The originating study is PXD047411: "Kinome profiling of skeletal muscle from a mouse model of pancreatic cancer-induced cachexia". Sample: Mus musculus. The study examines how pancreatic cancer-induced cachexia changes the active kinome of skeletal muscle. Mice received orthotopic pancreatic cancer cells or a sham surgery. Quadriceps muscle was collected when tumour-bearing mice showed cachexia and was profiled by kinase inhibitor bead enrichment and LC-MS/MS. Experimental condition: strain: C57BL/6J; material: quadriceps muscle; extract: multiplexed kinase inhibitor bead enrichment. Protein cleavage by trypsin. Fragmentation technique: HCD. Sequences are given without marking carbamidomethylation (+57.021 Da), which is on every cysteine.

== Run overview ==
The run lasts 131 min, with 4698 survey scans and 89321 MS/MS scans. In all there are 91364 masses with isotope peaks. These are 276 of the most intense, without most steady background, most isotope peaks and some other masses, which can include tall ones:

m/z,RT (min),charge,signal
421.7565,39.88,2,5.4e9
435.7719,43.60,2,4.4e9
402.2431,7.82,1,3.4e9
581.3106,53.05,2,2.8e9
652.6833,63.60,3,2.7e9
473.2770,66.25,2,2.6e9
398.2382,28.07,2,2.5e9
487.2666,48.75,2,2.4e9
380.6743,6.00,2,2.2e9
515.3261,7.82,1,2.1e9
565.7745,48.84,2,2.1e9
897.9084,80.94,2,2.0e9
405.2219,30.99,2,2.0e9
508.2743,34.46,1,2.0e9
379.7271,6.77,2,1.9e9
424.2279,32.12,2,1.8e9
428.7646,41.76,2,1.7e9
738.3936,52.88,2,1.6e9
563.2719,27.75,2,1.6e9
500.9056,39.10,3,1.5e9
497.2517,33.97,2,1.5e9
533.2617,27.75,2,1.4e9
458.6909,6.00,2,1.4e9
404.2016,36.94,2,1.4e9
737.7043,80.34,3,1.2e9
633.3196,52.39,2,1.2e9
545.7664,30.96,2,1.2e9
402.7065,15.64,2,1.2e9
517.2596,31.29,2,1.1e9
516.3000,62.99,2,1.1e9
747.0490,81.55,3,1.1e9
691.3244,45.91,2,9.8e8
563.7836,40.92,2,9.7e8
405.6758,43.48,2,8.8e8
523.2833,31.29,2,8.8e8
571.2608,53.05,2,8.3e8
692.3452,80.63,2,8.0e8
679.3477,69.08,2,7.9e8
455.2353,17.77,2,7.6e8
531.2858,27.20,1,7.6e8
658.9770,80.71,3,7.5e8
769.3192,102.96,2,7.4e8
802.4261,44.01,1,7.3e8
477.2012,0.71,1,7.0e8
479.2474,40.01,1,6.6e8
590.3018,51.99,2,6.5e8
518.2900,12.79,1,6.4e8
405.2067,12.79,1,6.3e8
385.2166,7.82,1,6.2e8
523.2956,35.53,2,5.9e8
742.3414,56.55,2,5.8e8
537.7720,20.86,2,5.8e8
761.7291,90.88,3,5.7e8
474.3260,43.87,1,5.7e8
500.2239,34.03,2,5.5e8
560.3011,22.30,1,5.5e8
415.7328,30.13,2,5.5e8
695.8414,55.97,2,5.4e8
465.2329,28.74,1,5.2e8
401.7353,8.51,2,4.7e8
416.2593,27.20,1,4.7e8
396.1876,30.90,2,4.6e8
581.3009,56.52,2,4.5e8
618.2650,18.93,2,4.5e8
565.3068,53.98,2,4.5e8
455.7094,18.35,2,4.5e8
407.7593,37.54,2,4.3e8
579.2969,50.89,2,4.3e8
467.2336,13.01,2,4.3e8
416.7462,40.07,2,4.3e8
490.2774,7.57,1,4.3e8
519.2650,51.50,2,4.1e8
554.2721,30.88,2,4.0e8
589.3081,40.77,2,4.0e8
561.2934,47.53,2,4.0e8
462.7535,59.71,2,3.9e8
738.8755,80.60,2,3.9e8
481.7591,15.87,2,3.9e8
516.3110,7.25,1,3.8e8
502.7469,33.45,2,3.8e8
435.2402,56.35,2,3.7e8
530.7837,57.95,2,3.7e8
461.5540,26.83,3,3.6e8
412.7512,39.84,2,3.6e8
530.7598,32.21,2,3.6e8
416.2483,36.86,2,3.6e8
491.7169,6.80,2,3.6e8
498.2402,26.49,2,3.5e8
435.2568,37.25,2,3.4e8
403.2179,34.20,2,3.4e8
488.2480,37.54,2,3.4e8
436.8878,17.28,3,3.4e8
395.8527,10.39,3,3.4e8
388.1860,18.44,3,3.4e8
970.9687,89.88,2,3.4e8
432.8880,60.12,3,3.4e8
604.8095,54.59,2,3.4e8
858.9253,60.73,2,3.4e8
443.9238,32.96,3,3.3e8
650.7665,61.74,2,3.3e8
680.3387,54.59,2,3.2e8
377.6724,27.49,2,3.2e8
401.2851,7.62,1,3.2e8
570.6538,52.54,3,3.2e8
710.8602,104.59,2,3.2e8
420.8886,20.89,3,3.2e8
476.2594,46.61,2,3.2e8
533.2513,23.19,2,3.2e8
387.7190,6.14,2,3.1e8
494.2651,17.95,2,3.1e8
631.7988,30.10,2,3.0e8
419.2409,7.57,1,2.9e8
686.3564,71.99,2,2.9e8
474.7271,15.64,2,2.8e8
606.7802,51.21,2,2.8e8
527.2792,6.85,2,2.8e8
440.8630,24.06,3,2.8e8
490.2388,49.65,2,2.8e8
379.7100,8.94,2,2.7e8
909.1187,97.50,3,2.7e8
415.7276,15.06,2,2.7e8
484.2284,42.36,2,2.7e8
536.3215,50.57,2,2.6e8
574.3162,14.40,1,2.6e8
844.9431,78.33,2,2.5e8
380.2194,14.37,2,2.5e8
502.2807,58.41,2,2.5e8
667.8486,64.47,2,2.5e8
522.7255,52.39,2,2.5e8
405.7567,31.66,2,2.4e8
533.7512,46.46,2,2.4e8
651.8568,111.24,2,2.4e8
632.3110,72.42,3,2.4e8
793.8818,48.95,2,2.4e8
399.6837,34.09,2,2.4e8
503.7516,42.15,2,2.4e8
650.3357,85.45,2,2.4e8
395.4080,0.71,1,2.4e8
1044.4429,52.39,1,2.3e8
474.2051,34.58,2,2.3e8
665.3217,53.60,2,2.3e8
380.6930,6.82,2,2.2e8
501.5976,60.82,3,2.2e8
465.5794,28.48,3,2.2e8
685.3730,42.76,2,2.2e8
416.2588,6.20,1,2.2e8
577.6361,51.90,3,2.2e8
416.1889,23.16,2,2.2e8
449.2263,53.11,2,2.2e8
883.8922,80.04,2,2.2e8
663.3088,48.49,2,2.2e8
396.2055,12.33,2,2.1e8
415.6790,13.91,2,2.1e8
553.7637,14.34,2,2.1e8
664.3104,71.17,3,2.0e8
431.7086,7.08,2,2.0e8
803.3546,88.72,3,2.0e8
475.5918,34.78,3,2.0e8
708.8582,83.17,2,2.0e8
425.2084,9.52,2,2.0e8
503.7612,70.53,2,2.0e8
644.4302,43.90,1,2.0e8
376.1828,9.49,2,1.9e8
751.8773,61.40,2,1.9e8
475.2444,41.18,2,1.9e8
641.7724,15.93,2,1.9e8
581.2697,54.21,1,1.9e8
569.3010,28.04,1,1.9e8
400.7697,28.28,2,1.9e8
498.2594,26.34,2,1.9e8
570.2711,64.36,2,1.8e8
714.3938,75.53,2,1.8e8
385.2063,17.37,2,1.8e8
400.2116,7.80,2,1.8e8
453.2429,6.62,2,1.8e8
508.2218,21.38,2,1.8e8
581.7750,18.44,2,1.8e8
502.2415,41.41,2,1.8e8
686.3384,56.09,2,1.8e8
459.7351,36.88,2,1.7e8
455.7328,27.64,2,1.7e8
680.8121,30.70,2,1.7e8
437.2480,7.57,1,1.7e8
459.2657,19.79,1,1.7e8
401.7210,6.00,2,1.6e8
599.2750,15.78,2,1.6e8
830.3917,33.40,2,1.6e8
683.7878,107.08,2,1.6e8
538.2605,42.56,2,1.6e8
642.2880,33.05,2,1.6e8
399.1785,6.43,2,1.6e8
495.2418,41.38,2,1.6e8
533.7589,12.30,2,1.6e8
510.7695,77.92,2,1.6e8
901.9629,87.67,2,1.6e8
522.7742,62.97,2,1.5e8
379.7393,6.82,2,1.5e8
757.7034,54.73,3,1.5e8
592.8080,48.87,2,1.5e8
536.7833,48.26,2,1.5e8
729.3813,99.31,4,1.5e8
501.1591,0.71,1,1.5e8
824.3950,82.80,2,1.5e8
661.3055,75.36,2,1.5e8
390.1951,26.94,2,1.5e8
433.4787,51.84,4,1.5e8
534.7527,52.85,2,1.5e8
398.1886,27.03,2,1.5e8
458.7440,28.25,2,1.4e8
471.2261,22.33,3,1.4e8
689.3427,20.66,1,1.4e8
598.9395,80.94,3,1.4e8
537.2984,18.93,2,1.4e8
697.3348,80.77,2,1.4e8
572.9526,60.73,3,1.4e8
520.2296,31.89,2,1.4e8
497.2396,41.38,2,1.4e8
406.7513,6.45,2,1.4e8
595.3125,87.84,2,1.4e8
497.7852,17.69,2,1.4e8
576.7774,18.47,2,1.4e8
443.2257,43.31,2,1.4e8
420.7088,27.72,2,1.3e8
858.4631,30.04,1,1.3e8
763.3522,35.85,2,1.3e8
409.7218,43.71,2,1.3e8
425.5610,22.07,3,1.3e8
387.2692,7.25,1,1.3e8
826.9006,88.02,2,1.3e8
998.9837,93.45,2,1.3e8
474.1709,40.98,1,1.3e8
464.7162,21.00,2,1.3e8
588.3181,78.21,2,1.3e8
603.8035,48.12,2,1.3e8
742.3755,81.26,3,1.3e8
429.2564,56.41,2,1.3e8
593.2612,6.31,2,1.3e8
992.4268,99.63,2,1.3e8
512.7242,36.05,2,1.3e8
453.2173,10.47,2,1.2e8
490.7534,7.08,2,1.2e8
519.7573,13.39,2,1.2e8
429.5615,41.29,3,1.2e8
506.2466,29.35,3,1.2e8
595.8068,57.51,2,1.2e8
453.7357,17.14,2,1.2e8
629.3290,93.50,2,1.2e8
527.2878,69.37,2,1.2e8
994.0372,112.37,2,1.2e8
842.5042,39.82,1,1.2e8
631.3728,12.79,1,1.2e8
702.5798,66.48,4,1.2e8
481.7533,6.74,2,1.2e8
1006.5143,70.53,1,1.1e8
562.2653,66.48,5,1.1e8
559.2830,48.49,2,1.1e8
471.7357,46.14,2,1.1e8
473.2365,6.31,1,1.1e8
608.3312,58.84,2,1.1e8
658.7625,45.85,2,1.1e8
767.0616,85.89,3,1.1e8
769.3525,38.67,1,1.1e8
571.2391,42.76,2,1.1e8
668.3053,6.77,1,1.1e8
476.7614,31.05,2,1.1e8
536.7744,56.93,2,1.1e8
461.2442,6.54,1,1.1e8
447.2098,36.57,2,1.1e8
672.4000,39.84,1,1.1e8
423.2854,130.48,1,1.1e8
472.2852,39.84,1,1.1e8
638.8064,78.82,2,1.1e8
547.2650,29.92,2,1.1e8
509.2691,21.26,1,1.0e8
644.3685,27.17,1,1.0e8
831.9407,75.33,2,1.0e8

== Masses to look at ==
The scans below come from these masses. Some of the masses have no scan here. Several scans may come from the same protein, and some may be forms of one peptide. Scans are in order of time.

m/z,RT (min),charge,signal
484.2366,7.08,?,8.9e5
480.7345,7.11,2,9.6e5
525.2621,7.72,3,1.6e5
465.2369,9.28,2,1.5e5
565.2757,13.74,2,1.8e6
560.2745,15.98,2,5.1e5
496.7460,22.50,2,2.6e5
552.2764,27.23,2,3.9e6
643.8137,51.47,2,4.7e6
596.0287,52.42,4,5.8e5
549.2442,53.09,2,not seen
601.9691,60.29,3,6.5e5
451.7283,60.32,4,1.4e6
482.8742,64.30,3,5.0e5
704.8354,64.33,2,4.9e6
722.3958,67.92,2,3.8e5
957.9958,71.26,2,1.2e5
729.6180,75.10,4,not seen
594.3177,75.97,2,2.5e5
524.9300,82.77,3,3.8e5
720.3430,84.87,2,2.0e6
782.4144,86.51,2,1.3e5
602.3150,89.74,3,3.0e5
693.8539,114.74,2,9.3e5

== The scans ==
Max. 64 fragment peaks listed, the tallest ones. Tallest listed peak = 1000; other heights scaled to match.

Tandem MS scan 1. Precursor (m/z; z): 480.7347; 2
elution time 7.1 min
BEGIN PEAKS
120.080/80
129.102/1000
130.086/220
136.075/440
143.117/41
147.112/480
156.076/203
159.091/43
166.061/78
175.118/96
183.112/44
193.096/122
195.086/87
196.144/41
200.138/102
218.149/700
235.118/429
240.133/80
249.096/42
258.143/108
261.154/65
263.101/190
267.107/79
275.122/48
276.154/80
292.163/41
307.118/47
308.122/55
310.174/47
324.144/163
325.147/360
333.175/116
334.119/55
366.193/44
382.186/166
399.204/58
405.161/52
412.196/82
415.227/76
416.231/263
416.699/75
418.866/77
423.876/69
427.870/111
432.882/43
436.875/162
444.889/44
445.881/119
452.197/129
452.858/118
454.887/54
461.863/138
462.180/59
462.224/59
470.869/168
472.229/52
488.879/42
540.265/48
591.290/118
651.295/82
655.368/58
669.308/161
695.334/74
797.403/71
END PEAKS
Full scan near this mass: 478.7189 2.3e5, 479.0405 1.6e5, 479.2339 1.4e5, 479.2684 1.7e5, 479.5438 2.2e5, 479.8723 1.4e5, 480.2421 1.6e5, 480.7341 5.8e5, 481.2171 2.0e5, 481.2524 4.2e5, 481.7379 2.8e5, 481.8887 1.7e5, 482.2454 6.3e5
Proposed peptide: YKETYEK [0.99]
From: Nebulin (Neb, A0A571BF46)
Fragment annotation: y1-H2O = 129.102; y1-NH3 = 130.086; immonium Y = 136.075; y1 = 147.112; y2-H2O = 258.143; y2 = 276.154; b2 = 292.163; y6++ = 399.204; y4 = 540.265; y5-H2O = 651.295; y5 = 669.308; y6 = 797.403

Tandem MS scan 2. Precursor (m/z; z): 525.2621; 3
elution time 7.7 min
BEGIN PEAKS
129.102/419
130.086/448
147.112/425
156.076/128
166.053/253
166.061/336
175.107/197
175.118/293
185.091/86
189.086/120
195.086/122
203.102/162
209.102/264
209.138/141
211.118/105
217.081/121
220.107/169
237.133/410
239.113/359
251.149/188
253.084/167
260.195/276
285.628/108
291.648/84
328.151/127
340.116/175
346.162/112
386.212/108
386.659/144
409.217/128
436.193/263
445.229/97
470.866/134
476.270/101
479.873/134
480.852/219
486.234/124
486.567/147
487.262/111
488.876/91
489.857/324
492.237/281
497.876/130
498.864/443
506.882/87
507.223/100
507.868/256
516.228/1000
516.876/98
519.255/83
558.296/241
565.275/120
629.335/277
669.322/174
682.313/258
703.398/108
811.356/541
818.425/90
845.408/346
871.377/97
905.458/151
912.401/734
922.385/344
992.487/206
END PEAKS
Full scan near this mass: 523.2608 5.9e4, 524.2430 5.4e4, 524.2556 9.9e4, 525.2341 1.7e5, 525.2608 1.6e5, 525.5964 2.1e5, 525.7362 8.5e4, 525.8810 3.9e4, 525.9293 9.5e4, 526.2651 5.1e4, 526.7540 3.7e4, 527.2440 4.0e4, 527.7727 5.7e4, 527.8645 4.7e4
Proposed peptide: VHAHHSSDVQSELK [0.99]
From: Nebulin (Neb, A0A571BF46)
Fragment annotation: y1-H2O = 129.102; y1-NH3 = 130.086; y1 = 147.112; a2 = 209.138; b2 = 237.133; y2 = 260.195; b5++ = 291.648; int. HAH = 346.162; b8++ = 436.193; b4 = 445.229; y4 = 476.270; y13+++ = 492.237; p-H2O+++ = 519.255; y10++ = 565.275; b6 = 669.322; y6 = 703.398; y7 = 818.425; b8 = 871.377; y8 = 905.458; y9 = 992.487

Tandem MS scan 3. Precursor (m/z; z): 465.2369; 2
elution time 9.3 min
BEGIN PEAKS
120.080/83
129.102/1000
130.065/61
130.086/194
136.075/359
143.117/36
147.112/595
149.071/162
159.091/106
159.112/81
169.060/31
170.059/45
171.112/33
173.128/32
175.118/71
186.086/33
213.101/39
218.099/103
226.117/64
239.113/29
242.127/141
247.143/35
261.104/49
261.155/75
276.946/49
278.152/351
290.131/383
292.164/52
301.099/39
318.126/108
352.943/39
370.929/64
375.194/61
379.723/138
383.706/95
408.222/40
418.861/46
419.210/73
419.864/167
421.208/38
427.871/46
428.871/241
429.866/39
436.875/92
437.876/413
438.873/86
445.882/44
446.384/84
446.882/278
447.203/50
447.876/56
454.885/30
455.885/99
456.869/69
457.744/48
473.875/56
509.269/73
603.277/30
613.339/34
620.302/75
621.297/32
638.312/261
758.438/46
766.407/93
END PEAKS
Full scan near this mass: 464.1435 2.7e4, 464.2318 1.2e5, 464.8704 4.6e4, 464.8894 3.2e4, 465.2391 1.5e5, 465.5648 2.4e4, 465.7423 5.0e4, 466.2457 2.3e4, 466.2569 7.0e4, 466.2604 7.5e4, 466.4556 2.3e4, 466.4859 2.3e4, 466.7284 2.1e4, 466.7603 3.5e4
Proposed peptide: YKETFNK [0.99]
From: Nebulin (Neb, A0A571BF46)
Fragment annotation: immonium F = 120.080; y1-H2O = 129.102; y1-NH3 = 130.086; immonium Y = 136.075; y1 = 147.112; y2 = 261.155; b2 = 292.164; y6-NH3++ = 375.194; y6++ = 383.706; y3 = 408.222; b3 = 421.208; y4 = 509.269; y5-H2O = 620.302; y5 = 638.312; y6 = 766.407

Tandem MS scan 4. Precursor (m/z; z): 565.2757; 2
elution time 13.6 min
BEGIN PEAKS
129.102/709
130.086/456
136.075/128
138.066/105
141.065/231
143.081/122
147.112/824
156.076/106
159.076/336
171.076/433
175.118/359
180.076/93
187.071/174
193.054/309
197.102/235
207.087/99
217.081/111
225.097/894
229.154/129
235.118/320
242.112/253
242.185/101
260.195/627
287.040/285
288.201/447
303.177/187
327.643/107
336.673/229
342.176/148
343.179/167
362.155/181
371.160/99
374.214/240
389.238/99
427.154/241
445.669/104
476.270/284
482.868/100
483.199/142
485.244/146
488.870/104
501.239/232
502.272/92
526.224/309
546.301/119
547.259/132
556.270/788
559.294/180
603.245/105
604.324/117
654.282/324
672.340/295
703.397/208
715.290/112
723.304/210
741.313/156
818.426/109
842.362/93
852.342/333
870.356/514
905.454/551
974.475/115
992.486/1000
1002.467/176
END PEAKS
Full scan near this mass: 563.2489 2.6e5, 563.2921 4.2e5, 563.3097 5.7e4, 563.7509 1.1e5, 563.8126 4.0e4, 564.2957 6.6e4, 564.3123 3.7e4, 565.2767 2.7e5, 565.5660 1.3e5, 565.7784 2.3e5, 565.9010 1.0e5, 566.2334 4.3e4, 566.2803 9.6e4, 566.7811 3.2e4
Relative to scan 2, the neutral mass is about 444.23 Da lighter. Recurring here: that scan's y1, y2, y4, y6, y7, y8 and y9. Shifted by that mass: scan 2's b6 to 225.097 (b2 here), b8 to 427.154 (b4 here).
Proposed peptide: HSSDVQSELK [0.99]
From: Nebulin (Neb, A0A571BF46)
Fragment annotation: y1-H2O = 129.102; y1-NH3 = 130.086; y1 = 147.112; a2 = 197.102; b2-H2O = 207.087; int. SE = 217.081; b2 = 225.097; y2-H2O = 242.185; y2 = 260.195; b6++ = 327.643; b7-H2O++ = 362.155; b7++ = 371.160; y3 = 389.238; b4 = 427.154; y4 = 476.270; b5 = 526.224; p-H2O++ = 556.270; y5 = 604.324; b6 = 654.282; y6 = 703.397; b7-H2O = 723.304; b7 = 741.313; y7 = 818.426; a8 = 842.362; b8-H2O = 852.342; b8 = 870.356; y8 = 905.454; y9-H2O = 974.475; y9 = 992.486

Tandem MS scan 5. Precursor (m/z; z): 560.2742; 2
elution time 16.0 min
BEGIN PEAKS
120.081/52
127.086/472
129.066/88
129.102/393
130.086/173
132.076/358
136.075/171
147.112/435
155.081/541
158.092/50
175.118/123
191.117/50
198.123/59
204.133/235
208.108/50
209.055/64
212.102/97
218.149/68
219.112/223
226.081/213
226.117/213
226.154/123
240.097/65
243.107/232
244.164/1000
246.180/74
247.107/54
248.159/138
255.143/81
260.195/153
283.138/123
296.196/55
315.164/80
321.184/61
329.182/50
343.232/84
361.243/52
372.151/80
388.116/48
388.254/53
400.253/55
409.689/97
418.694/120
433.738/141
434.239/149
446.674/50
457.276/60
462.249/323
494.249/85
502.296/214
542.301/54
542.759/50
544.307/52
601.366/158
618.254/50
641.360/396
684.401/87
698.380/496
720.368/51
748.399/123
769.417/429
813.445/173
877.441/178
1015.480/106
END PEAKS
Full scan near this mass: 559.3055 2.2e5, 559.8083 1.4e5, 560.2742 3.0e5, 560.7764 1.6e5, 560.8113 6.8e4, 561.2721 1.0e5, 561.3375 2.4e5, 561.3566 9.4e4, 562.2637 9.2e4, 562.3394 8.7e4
Proposed peptide: NQEM(ox)VNQIK [0.99]
From: Nebulin (Neb, A0A571BF46)
Fragment annotation: y1-H2O = 129.102; y1-NH3 = 130.086; y1 = 147.112; b2-NH3 = 226.081; b2 = 243.107; y2 = 260.195; b3 = 372.151; y3 = 388.254; y8-H2O++ = 494.249; y4 = 502.296; y5 = 601.366; b5 = 618.254; y6-CH4SO = 684.401; y6 = 748.399; y7-CH4SO = 813.445; y7 = 877.441

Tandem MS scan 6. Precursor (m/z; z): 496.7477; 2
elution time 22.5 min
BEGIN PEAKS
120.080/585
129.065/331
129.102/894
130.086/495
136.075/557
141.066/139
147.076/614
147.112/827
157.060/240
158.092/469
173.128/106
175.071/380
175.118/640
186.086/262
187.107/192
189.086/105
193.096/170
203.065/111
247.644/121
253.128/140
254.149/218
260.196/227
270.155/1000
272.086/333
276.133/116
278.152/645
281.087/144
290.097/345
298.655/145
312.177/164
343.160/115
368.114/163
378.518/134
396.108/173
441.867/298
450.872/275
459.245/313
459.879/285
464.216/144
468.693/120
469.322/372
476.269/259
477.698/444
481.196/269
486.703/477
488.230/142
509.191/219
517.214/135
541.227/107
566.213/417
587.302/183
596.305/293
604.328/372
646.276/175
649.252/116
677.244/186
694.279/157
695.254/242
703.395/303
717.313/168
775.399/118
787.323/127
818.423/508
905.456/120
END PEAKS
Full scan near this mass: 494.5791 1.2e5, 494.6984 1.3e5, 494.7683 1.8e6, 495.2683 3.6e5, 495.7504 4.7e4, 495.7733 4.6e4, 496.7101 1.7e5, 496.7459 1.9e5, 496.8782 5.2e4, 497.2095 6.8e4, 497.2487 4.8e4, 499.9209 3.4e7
Relative to scan 4, this peptide measures about 137.06 Da lighter. Shared peaks include that scan's y1, y2, y4, y5, y6, y7 and y8. Moved by the same mass: scan 4's b4 to 290.097 (b3 here).
Proposed peptide: SSDVQSELK [0.99]
From: Nebulin (Neb, A0A571BF46)
Fragment annotation: y1-H2O = 129.102; y1-NH3 = 130.086; a2 = 147.076; y1 = 147.112; b2-H2O = 157.060; b2 = 175.071; y2 = 260.196; b3-H2O = 272.086; b3 = 290.097; int. DVQ = 343.160; y4-NH3 = 459.245; y4 = 476.269; p-NH3++ = 488.230; y5-NH3 = 587.302; y5 = 604.328; y6 = 703.395; y7 = 818.423; y8 = 905.456

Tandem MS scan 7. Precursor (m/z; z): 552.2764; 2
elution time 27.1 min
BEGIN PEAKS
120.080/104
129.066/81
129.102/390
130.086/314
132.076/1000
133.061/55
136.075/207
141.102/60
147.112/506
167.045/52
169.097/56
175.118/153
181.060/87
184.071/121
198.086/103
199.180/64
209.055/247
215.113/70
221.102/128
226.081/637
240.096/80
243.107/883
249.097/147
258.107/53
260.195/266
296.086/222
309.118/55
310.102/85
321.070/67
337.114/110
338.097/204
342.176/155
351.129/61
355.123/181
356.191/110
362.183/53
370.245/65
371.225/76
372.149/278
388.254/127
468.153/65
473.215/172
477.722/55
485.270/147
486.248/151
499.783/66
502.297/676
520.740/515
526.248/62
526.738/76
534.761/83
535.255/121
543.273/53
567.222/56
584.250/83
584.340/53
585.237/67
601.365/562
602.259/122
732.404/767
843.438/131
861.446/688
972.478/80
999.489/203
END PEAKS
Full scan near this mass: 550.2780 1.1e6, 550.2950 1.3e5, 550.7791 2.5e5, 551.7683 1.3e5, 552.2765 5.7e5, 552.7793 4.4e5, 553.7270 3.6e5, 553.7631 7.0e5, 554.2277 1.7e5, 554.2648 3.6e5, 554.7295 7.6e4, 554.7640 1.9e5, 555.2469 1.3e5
Compared with scan 5, this peptide measures about 16.00 Da lighter. Recurring here: that scan's b2, b3, y1, y2, y3, y4 and y5. Shifted by that mass: scan 5's b5 to 602.259, y6 to 732.404, y7 to 861.446.
Proposed peptide: NQEMVNQIK [0.99]
From: Nebulin (Neb, A0A571BF46)
Fragment annotation: y1-H2O = 129.102; y1-NH3 = 130.086; y1 = 147.112; a2 = 215.113; b2-NH3 = 226.081; int. QE-H2O = 240.096; b2 = 243.107; int. QE = 258.107; y2 = 260.195; int. VNQ = 342.176; b3-NH3 = 355.123; int. NQI = 356.191; y3-H2O = 370.245; y3-NH3 = 371.225; b3 = 372.149; y3 = 388.254; int. MVNQ = 473.215; y4-NH3 = 485.270; y8-H2O++ = 486.248; y4 = 502.297; p-H2O++ = 543.273; b5-H2O = 584.250; y5-NH3 = 584.340; b5-NH3 = 585.237; y5 = 601.365; b5 = 602.259; y6 = 732.404; y7-H2O = 843.438; y7 = 861.446; y8-NH3 = 972.478

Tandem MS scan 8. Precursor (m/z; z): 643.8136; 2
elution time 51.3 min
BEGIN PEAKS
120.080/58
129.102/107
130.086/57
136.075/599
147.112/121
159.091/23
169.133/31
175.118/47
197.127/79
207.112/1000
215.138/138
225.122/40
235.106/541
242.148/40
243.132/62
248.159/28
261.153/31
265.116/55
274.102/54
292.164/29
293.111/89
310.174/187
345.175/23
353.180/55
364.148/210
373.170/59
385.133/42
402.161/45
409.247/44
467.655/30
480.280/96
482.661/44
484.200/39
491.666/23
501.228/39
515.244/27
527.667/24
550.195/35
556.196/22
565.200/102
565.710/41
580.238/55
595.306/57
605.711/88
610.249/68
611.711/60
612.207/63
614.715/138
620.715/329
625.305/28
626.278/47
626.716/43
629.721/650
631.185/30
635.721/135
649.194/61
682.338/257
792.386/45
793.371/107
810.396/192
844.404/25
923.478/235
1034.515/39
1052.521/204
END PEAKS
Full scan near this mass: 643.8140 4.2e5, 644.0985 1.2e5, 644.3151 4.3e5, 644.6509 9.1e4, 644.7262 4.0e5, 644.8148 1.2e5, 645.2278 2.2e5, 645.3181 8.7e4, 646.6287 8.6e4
Proposed peptide: AYELQSDAVYK [0.99]
From: Nebulin (Neb, A0A571BF46)
Fragment annotation: y1-H2O = 129.102; y1-NH3 = 130.086; immonium Y = 136.075; y1 = 147.112; a2 = 207.112; int. EL-CO = 215.138; int. EL-H2O = 225.122; b2 = 235.106; int. LQ = 242.148; int. EL = 243.132; int. YE-CO = 265.116; int. SDA = 274.102; y2-H2O = 292.164; int. YE = 293.111; y2 = 310.174; b3 = 364.148; int. SDAV = 373.170; int. QSDA = 402.161; y4 = 480.280; y5 = 595.306; y6 = 682.338; y7-H2O = 792.386; y7-NH3 = 793.371; y7 = 810.396; y8 = 923.478; y9-H2O = 1034.515; y9 = 1052.521

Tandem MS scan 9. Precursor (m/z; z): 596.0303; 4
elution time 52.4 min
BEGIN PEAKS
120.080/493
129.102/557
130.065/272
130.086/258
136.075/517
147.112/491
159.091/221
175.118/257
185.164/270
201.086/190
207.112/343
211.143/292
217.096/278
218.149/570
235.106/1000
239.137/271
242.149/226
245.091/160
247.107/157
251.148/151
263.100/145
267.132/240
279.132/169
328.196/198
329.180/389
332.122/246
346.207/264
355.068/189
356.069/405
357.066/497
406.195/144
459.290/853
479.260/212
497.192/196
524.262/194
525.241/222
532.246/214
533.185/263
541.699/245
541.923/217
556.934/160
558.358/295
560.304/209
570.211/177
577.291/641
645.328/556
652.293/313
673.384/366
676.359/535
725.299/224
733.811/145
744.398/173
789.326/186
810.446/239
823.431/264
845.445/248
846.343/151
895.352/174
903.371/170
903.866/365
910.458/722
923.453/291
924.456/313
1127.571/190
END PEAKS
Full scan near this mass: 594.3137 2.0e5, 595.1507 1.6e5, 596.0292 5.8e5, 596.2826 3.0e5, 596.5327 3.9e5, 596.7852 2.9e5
Proposed peptide: QYLHQWTCHPDQNDVIQAK [0.90]
From: Nebulin (Neb, A0A571BF46)
Fragment annotation: y1-H2O = 129.102; y1-NH3 = 130.086; immonium Y = 136.075; y1 = 147.112; immonium W = 159.091; y2 = 218.149; y3-H2O = 328.196; y3-NH3 = 329.180; y3 = 346.207; y4 = 459.290; b4-H2O = 524.262; b4-NH3 = 525.241; y5 = 558.358; int. PDQND = 570.211; y6 = 673.384; b11-NH3++ = 725.299; b11++ = 733.811; b12-NH3++ = 789.326; b13-NH3++ = 846.343; b14-H2O++ = 903.371; b14-NH3++ = 903.866; y10 = 1127.571
Another precursor seems to contribute: EAFTVIDQNR (2+, m/z 596.80): y1 = 175.118; b2 = 201.086; y4 = 532.246; y5 = 645.328; y6 = 744.398; y7 = 845.445

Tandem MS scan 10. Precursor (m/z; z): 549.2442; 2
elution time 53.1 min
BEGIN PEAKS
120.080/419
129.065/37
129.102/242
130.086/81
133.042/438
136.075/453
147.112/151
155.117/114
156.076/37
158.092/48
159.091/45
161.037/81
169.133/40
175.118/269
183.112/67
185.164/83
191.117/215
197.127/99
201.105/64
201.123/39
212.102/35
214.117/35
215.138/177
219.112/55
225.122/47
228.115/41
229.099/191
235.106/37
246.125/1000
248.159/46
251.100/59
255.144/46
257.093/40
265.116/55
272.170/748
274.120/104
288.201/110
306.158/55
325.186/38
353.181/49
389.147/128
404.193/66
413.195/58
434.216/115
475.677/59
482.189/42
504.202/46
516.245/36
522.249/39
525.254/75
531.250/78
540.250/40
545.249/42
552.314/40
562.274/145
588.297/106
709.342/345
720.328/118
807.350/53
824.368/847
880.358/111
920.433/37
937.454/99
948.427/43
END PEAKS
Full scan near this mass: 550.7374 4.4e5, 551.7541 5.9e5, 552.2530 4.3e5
Proposed peptide: CLDFQQMR [0.99]
From: Nebulin (Neb, A0A571BF46)
Fragment annotation: immonium F = 120.080; a1 = 133.042; y1-NH3 = 158.092; y1 = 175.118; a2 = 246.125; b2 = 274.120; y2 = 306.158; b3 = 389.147; int. FQQ = 404.193; y3 = 434.216; y4-NH3 = 545.249; y4 = 562.274; y5 = 709.342; y6 = 824.368; y7-NH3 = 920.433; y7 = 937.454

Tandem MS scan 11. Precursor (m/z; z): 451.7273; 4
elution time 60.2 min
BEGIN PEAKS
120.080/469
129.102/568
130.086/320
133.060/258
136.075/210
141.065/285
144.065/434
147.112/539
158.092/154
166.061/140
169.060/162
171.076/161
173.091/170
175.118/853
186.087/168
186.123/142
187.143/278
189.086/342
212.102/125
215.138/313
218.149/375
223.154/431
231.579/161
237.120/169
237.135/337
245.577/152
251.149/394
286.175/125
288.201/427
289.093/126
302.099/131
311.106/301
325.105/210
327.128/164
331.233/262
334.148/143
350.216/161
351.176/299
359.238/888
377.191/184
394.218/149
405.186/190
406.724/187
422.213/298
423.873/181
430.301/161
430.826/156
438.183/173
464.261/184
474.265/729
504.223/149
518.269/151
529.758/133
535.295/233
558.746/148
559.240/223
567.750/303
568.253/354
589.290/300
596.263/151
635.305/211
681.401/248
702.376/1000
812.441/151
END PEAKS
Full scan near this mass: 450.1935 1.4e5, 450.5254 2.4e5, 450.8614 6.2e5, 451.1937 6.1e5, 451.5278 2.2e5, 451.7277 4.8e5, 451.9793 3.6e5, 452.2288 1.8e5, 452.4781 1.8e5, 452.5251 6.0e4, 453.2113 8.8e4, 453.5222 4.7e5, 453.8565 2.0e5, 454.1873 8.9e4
Proposed peptide: ANVHIPNDMMNHVLAK [0.99]
From: Nebulin (Neb, A0A571BF46)
Fragment annotation: y1-H2O = 129.102; y1-NH3 = 130.086; y1 = 147.112; a2 = 158.092; b2-NH3 = 169.060; b2 = 186.087; y2 = 218.149; int. PND = 327.128; y3 = 331.233; int. VHI = 350.216; int. NVH = 351.176; a4 = 394.218; b4-NH3 = 405.186; y7++ = 406.724; b4 = 422.213; y11+++ = 423.873; y4 = 430.301; int. NVHI = 464.261; b5-NH3 = 518.269; y9++ = 529.758; b5 = 535.295; y11++ = 635.305; y6 = 681.401; y7 = 812.441

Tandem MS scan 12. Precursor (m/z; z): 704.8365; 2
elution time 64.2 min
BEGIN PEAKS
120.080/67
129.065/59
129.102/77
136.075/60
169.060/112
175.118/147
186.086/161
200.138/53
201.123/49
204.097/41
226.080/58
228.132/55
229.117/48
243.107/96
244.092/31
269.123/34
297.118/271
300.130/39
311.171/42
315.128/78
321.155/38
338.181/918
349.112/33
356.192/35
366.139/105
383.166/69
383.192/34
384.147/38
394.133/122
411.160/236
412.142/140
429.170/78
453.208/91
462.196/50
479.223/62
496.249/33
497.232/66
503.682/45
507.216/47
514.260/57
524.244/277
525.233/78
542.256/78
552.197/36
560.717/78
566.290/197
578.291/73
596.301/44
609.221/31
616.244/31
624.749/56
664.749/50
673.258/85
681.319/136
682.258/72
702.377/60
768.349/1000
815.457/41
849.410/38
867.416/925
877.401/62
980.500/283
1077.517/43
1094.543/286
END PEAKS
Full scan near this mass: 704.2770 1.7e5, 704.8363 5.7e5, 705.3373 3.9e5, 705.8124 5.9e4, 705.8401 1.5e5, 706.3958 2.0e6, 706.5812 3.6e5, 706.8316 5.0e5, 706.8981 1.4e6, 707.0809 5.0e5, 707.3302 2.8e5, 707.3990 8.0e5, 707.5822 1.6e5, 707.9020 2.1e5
Proposed peptide: EGQNLVSDIDYR [0.99]
From: Nebulin (Neb, A0A571BF46)
Fragment annotation: immonium Y = 136.075; b2-H2O = 169.060; y1 = 175.118; int. GQ = 186.086; int. NL-CO = 200.138; int. DI-CO = 201.123; int. NL = 228.132; int. DI = 229.117; int. QN = 243.107; b3-H2O = 297.118; int. GQN = 300.130; b3 = 315.128; y2-NH3 = 321.155; y2 = 338.181; int. QNL = 356.192; b4-H2O = 411.160; b4-NH3 = 412.142; b4 = 429.170; y3 = 453.208; a5 = 514.260; b5-H2O = 524.244; b5-NH3 = 525.233; b5 = 542.256; y4 = 566.290; y5 = 681.319; y6 = 768.349; y7-H2O = 849.410; y7 = 867.416; y8 = 980.500; y9-NH3 = 1077.517; y9 = 1094.543

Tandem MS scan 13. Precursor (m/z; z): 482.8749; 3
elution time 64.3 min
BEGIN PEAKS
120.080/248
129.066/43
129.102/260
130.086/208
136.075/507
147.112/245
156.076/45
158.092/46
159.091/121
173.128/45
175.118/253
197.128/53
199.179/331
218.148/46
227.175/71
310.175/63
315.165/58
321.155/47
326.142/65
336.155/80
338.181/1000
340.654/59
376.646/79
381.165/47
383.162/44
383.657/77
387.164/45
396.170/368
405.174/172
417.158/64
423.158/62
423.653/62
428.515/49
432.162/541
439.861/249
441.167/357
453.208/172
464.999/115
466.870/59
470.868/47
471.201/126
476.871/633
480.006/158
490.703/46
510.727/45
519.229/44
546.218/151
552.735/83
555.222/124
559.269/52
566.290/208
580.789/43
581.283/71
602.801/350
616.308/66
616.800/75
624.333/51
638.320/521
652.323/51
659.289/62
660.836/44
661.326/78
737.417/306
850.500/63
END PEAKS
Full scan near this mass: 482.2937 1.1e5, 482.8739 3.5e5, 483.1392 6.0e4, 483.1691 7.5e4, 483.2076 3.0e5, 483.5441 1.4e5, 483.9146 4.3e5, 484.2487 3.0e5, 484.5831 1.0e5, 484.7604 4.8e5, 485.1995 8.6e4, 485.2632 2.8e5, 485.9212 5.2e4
Proposed peptide: EGQNLVSDIDYR, carrying a calcium ion in place of two protons (+37.947 Da) at an undetermined site [0.40]
From: Nebulin (Neb, A0A571BF46), if the peptide is right
Fragment annotation: immonium Y = 136.075; y1-NH3 = 158.092; y1 = 175.118; y2-NH3 = 321.155; y2 = 338.181; y11+++ = 439.861; y3 = 453.208; p-H2O+++ = 476.871; y4 = 566.290; y11++ = 659.289

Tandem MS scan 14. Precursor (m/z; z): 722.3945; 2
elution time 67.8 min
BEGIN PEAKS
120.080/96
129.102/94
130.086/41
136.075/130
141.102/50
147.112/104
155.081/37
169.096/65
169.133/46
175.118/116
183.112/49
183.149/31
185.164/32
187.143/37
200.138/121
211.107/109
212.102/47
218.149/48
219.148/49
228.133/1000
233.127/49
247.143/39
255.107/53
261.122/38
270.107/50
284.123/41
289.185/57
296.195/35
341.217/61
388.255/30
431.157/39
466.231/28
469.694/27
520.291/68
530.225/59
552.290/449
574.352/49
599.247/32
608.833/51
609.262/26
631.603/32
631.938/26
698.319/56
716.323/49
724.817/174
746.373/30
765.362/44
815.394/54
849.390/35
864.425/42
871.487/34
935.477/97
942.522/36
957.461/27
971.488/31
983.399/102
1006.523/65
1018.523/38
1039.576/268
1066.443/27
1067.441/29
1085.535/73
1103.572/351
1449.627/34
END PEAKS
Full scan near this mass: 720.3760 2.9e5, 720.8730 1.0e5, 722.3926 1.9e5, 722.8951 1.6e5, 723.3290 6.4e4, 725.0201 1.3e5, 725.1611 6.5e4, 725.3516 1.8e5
Proposed peptide: INIPADM(ox)VSVVAAK [0.99]
From: Nebulin (Neb, A0A571BF46)
Fragment annotation: y1-H2O = 129.102; y1-NH3 = 130.086; int. PA-CO = 141.102; y1 = 147.112; int. PA = 169.096; a2 = 200.138; b2-NH3 = 211.107; y2 = 218.149; b2 = 228.133; int. PAD = 284.123; y3 = 289.185; b3 = 341.217; y4 = 388.255; int. PADM(ox) = 431.157; y11-CH4SO++ = 520.291; int. PADM(ox)V = 530.225; y11++ = 552.290; y6 = 574.352; y12++ = 608.833; y9-CH4SO = 871.487; y9 = 935.477; y10-CH4SO = 942.522; b9 = 957.461; y10 = 1006.523; y11-CH4SO = 1039.576; y11 = 1103.572

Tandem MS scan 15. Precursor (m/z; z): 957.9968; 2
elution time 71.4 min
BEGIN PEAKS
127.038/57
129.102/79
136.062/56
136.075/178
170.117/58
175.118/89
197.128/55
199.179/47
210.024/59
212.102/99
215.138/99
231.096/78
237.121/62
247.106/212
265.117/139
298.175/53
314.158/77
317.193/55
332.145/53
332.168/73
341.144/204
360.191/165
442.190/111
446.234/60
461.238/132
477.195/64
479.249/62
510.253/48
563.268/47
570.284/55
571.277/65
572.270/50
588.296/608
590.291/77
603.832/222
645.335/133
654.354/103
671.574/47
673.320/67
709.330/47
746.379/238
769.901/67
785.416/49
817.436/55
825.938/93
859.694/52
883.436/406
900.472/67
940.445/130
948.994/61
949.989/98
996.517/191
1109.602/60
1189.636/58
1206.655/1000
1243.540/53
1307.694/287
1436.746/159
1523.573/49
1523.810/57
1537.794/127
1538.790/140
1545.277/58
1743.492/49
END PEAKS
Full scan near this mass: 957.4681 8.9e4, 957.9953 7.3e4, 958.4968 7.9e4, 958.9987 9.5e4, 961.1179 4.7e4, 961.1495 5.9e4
Proposed peptide: YTLTETPLLHTAQEAAR [0.99]
From: Nebulin (Neb, A0A571BF46)
Fragment annotation: immonium Y = 136.075; y1 = 175.118; int. TL-H2O = 197.128; int. TL = 215.138; int. TE = 231.096; a2 = 237.121; b2-H2O = 247.106; b2 = 265.117; y3 = 317.193; int. TET = 332.145; b3-H2O = 360.191; y4 = 446.234; b4-H2O = 461.238; b4 = 479.249; y11++ = 603.832; y6 = 645.335; y12++ = 654.354; b6 = 709.330; y7 = 746.379; y15-NH3++ = 817.436; y15++ = 825.938; y8 = 883.436; p-H2O++ = 948.994; y9 = 996.517; y10 = 1109.602; y11-NH3 = 1189.636; y11 = 1206.655; y12 = 1307.694; y13 = 1436.746; y14 = 1537.794; y14 M+1 = 1538.790

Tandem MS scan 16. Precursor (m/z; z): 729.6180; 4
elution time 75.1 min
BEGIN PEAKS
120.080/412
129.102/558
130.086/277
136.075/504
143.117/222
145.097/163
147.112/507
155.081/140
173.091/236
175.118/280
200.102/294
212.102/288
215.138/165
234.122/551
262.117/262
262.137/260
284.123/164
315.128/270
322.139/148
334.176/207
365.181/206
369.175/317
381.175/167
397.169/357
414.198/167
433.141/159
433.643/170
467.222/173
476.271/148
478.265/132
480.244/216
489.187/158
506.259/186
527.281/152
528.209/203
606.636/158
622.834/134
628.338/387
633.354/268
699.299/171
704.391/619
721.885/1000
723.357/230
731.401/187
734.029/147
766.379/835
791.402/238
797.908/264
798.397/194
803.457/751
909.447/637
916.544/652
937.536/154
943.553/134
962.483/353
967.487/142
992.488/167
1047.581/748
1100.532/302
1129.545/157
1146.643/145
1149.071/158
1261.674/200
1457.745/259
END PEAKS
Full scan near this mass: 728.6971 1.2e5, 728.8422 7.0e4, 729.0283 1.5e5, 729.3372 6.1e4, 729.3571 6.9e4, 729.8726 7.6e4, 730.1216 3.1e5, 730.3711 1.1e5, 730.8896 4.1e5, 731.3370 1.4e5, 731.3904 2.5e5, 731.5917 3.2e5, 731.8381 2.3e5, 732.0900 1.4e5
Relative to scan 2, the neutral mass is about 1341.68 Da heavier. Shared peaks include scan 2's y1, y4 and y9. Moved by the same mass, divided by the ion's charge: scan 2's b5++ to 962.483 (b18++ here).
Proposed peptide: ATGYILPPDAVPFVHAHHSSDVQSELK [0.90]
From: Nebulin (Neb, A0A571BF46)
Fragment annotation: immonium F = 120.080; y1-H2O = 129.102; y1-NH3 = 130.086; immonium Y = 136.075; a2 = 145.097; y1 = 147.112; b2-H2O = 155.081; b2 = 173.091; b3-H2O = 212.102; int. PDA = 284.123; int. TGY = 322.139; int. GYI = 334.176; int. PPDA = 381.175; y4 = 476.271; a5 = 478.265; int. PPDAV = 480.244; b5 = 506.259; y16+++ = 606.636; y20+++ = 734.029; y21+++ = 766.379; y16++ = 909.447; b18++ = 962.483; y9 = 992.488; y20++ = 1100.532; y10 = 1129.545; y21++ = 1149.071

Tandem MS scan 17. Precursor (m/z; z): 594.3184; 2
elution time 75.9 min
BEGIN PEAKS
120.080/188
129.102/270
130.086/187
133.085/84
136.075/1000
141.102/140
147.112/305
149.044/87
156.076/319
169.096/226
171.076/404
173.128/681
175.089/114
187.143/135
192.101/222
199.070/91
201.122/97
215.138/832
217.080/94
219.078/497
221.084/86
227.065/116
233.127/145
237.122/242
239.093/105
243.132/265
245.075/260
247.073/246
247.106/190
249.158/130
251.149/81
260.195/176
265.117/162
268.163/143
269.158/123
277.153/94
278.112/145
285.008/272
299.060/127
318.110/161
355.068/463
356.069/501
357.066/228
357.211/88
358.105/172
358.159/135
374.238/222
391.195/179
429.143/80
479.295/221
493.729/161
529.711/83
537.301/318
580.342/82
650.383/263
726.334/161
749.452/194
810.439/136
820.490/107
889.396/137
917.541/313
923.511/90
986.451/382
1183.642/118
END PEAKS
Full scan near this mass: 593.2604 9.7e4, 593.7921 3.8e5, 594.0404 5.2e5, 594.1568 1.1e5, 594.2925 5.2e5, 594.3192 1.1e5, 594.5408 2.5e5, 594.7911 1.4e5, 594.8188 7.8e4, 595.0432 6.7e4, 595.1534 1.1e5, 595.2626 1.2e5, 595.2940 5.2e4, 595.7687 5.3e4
Relative to scan 15, this peptide measures about 727.36 Da lighter. Shared peaks include that scan's b2. Moved by the same mass: scan 15's y8 to 156.076 (y1 here), y9 to 269.158 (y2 here), y11 to 479.295 (y4 here), y12 to 580.342 (y5 here), y14 to 810.439 (y7 here).
Proposed peptide: YTLTETPLLH [0.90]
From: Nebulin (Neb, A0A571BF46)
Fragment annotation: immonium Y = 136.075; y1 = 156.076; a2 = 237.122; b2-H2O = 247.106; y2-H2O = 251.149; b2 = 265.117; y2 = 269.158; y4 = 479.295; y5 = 580.342; y7 = 810.439; y8 = 923.511

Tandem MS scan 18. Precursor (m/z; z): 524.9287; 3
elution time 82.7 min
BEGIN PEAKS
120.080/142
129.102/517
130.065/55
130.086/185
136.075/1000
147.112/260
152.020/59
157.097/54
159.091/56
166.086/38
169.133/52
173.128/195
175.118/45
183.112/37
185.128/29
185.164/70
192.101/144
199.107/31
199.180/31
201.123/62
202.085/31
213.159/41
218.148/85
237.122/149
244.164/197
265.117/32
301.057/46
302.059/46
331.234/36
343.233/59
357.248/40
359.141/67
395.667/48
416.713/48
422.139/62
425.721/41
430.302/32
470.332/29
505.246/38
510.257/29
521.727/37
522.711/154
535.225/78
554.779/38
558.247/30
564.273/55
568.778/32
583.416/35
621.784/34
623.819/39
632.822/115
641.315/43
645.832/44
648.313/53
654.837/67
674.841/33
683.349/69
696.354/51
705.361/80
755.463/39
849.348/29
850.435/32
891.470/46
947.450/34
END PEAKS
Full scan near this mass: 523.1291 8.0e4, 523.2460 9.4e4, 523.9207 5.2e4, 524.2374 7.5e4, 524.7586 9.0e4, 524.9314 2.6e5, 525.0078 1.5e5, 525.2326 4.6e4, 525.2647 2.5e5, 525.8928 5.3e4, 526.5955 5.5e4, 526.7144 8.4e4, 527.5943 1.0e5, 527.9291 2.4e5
Proposed peptide: YTSIVDTPEVVLAK and a calcium ion in place of two protons (+37.947 Da), position not fixed by the fragments [0.90]
From: Nebulin (Neb, A0A571BF46)
Fragment annotation: y1-H2O = 129.102; y1-NH3 = 130.086; immonium Y = 136.075; y1 = 147.112; int. LA = 185.128; int. IV-CO = 185.164; int. TP = 199.107; y2-NH3 = 201.123; int. IV = 213.159; y2 = 218.148; a2 = 237.122; b2 = 265.117; y3 = 331.234; y4 = 430.302; y9++ = 505.246; y10++ = 554.779; y12-H2O++ = 645.832; y12++ = 654.837; y13-H2O++ = 696.354; y13++ = 705.361; y7 = 755.463

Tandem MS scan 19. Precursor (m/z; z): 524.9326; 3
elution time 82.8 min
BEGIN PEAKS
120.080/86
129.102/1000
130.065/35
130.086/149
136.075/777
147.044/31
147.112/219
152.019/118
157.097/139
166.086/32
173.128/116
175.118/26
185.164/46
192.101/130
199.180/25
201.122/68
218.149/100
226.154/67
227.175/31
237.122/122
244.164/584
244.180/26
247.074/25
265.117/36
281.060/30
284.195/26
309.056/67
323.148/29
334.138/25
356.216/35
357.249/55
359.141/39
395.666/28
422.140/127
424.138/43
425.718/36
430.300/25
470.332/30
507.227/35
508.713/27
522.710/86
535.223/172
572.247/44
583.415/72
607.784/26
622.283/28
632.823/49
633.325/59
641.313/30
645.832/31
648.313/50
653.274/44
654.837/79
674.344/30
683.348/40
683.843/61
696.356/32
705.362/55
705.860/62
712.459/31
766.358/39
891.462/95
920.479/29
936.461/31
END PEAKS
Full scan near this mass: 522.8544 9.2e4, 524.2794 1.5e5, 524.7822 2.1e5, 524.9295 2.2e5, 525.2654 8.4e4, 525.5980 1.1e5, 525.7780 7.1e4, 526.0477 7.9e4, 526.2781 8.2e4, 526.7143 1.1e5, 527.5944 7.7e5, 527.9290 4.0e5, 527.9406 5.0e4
Proposed peptide: YTSIVDTPEVVLAK + a potassium ion in place of a proton (+37.956 Da) (site open) [0.40]
From: Nebulin (Neb, A0A571BF46), if the peptide is right
Fragment annotation: y1-H2O = 129.102; y1-NH3 = 130.086; immonium Y = 136.075; y1 = 147.112; y2-NH3 = 201.122; y2 = 218.149; a2 = 237.122; b2 = 265.117; int. VLA = 284.195; b3-H2O = 334.138; y4 = 430.300; y12-H2O++ = 645.832; y12++ = 654.837; y6 = 696.356; y13++ = 705.362; y13++ M+1 = 705.860

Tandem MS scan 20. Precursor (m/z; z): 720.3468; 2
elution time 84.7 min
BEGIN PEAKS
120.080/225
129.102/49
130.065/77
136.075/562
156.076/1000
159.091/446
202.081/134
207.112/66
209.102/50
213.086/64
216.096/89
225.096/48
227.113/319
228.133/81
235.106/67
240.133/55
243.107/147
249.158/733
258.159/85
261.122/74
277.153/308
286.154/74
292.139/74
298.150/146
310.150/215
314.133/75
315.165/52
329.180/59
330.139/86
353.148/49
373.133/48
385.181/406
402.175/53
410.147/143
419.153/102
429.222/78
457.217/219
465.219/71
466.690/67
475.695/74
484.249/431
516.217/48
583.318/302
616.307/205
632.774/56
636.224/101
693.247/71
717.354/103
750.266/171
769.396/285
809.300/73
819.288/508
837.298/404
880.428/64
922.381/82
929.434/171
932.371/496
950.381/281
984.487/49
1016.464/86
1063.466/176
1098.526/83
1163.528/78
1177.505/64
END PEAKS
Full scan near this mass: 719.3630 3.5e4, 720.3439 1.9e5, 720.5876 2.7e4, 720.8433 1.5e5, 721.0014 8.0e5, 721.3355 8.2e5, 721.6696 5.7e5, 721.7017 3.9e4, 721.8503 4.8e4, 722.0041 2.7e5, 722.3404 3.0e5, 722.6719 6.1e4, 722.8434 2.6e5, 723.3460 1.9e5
Proposed peptide: YIFSPDTPYISH [0.99]
From: Nebulin (Neb, A0A571BF46)
Fragment annotation: immonium F = 120.080; immonium Y = 136.075; y1 = 156.076; y2-H2O = 225.096; y2 = 243.107; a2 = 249.158; b2 = 277.153; int. PDT = 314.133; y8++ = 465.219; y5 = 616.307; y6 = 717.354; y8 = 929.434; y9 = 1016.464; y10 = 1163.528

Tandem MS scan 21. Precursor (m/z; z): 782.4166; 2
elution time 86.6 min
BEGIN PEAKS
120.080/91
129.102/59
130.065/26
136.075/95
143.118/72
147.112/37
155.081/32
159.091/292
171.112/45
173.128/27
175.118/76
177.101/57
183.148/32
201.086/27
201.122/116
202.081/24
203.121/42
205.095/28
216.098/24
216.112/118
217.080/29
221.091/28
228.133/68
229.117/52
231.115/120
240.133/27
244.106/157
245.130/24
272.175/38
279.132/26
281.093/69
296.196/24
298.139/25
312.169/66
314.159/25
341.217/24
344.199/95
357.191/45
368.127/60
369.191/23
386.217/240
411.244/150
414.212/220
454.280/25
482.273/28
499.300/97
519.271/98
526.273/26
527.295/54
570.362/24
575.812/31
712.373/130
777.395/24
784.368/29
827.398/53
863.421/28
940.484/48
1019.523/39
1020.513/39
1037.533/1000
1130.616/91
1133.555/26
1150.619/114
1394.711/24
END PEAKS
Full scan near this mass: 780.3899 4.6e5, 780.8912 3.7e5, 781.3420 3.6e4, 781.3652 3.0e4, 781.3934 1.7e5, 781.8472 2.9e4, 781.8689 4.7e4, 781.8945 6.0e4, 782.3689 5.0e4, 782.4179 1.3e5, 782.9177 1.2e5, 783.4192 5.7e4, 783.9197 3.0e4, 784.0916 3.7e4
Proposed peptide: GIGWIPLDSVDHVR [0.99]
From: Nebulin (Neb, A0A571BF46)
Fragment annotation: a2 = 143.118; immonium W = 159.091; b2 = 171.112; y1 = 175.118; int. LD-CO = 201.122; int. GW-CO = 216.112; b3 = 228.133; int. LD = 229.117; int. GW = 244.106; int. IGW = 357.191; a4 = 386.217; y3 = 411.244; b4 = 414.212; a5 = 499.300; y9++ = 519.271; y4 = 526.273; b5 = 527.295; y10++ = 575.812; y6 = 712.373; y7 = 827.398; y8 = 940.484; y9-H2O = 1019.523; y9-NH3 = 1020.513; y9 = 1037.533; y10 = 1150.619

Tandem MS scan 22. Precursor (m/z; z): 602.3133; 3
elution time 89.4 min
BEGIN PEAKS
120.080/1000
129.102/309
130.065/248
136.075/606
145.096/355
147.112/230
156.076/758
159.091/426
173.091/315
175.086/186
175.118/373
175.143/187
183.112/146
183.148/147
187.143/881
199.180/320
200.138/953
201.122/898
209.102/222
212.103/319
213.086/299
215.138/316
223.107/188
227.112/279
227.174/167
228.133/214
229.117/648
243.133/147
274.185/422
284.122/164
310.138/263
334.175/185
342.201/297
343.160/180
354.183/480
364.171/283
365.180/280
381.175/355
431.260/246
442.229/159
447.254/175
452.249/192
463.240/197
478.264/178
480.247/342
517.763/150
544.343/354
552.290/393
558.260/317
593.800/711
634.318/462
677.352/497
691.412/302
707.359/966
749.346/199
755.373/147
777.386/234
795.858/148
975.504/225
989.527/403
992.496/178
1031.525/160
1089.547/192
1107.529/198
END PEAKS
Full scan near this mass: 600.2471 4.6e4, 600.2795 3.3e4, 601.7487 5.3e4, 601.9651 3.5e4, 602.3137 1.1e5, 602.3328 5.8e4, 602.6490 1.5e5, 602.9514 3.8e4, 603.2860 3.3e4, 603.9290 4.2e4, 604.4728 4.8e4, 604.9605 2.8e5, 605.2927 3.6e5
Compared with scan 16, this peptide measures about 1110.52 Da lighter. Recurring here: that scan's b2. Moved by the same mass, divided by the ion's charge: scan 16's y16++ to 354.183 (y6++ here), y21++ to 593.800 (y11++ here).
Proposed peptide: ATGYILPPDAVPFVHAH [0.99]
From: Nebulin (Neb, A0A571BF46)
Fragment annotation: immonium F = 120.080; immonium Y = 136.075; a2 = 145.096; y1 = 156.076; b2 = 173.091; y2-H2O = 209.102; b3-H2O = 212.103; y2 = 227.112; int. PDA = 284.122; int. PPD = 310.138; int. GYI = 334.175; y6++ = 354.183; y3 = 364.171; int. PPDA = 381.175; y4 = 463.240; int. PPDAV = 480.247; int. PFVHA = 552.290; y11++ = 593.800; y6 = 707.359; y9 = 992.496; y10 = 1089.547

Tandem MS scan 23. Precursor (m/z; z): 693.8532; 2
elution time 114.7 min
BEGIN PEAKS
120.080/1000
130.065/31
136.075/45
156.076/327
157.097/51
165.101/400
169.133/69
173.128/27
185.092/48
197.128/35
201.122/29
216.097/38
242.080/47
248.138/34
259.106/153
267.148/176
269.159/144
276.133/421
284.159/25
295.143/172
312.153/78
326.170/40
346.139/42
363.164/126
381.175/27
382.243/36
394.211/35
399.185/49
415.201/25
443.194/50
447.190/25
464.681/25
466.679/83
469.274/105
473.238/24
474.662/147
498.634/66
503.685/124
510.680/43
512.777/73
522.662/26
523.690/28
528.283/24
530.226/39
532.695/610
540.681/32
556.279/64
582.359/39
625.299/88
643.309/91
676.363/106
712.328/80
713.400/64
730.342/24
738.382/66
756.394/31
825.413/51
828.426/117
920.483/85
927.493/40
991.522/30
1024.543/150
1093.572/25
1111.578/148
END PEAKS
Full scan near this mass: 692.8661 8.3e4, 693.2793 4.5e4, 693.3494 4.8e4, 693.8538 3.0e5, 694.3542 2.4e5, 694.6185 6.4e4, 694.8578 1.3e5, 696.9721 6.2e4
Proposed peptide: FQSPVDMLSILH [0.99]
From: Nebulin (Neb, A0A571BF46)
Fragment annotation: immonium F = 120.080; y1 = 156.076; int. SP-CO = 157.097; int. PV-CO = 169.133; int. LS-CO = 173.128; int. SP = 185.092; int. PV = 197.128; int. LS = 201.122; int. QS = 216.097; a2 = 248.138; b2-NH3 = 259.106; y2 = 269.159; b2 = 276.133; int. SPV = 284.159; int. PVD = 312.153; b3-NH3 = 346.139; b3 = 363.164; y3 = 382.243; int. SPVD = 399.185; b4-NH3 = 443.194; int. DMLS = 447.190; y4 = 469.274; y9++ = 512.777; int. PVDML = 556.279; y5 = 582.359; int. PVDMLS = 643.309; y6 = 713.400; y7 = 828.426; y8 = 927.493; y9 = 1024.543; y10-H2O = 1093.572; y10 = 1111.578

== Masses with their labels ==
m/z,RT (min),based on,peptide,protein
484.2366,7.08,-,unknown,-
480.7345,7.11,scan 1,YKETYEK,Neb
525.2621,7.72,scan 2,VHAHHSSDVQSELK,Neb
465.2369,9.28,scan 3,YKETFNK,Neb
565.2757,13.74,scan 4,HSSDVQSELK,Neb
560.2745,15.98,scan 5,NQEM(ox)VNQIK,Neb
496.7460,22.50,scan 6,SSDVQSELK,Neb
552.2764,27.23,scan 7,NQEMVNQIK,Neb
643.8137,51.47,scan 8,AYELQSDAVYK,Neb
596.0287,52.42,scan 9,QYLHQWTCHPDQNDVIQAK,Neb
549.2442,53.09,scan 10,CLDFQQMR,Neb
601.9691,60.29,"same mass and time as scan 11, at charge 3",ANVHIPNDMMNHVLAK,Neb
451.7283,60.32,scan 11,ANVHIPNDMMNHVLAK,Neb
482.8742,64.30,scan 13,"EGQNLVSDIDYR and a calcium ion in place of two protons (+37.947 Da), position not fixed by the fragments (only a guess)","Neb, if the peptide is right"
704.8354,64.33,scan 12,EGQNLVSDIDYR,Neb
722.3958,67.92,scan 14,INIPADM(ox)VSVVAAK,Neb
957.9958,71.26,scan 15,YTLTETPLLHTAQEAAR,Neb
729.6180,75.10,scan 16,ATGYILPPDAVPFVHAHHSSDVQSELK,Neb
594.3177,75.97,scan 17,YTLTETPLLH,Neb
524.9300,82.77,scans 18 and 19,YTSIVDTPEVVLAK + a calcium ion in place of two protons (+37.947 Da) (site open),Neb
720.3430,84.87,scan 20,YIFSPDTPYISH,Neb
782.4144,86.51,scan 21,GIGWIPLDSVDHVR,Neb
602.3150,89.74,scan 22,ATGYILPPDAVPFVHAH,Neb
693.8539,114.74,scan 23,FQSPVDMLSILH,Neb

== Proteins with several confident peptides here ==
- Scans 1, 2, 3, 4, 5, 6, 7, 8, 9, 10, 11, 12, 14, 15, 16, 17, 18, 20, 21, 22 and 23: 20 peptides of Nebulin (Neb, A0A571BF46). These scans cover residues 4638-4651, 4781-4792, 4827-4837, 4915-4931, 4947-4973, 5023-5067, 5087-5100, 5104-5112, 5148-5154, 5159-5170, 5219-5225, 5245-5252 and 5266-5281 of its 7488 residues. Scans 13 and 19 may belong here too.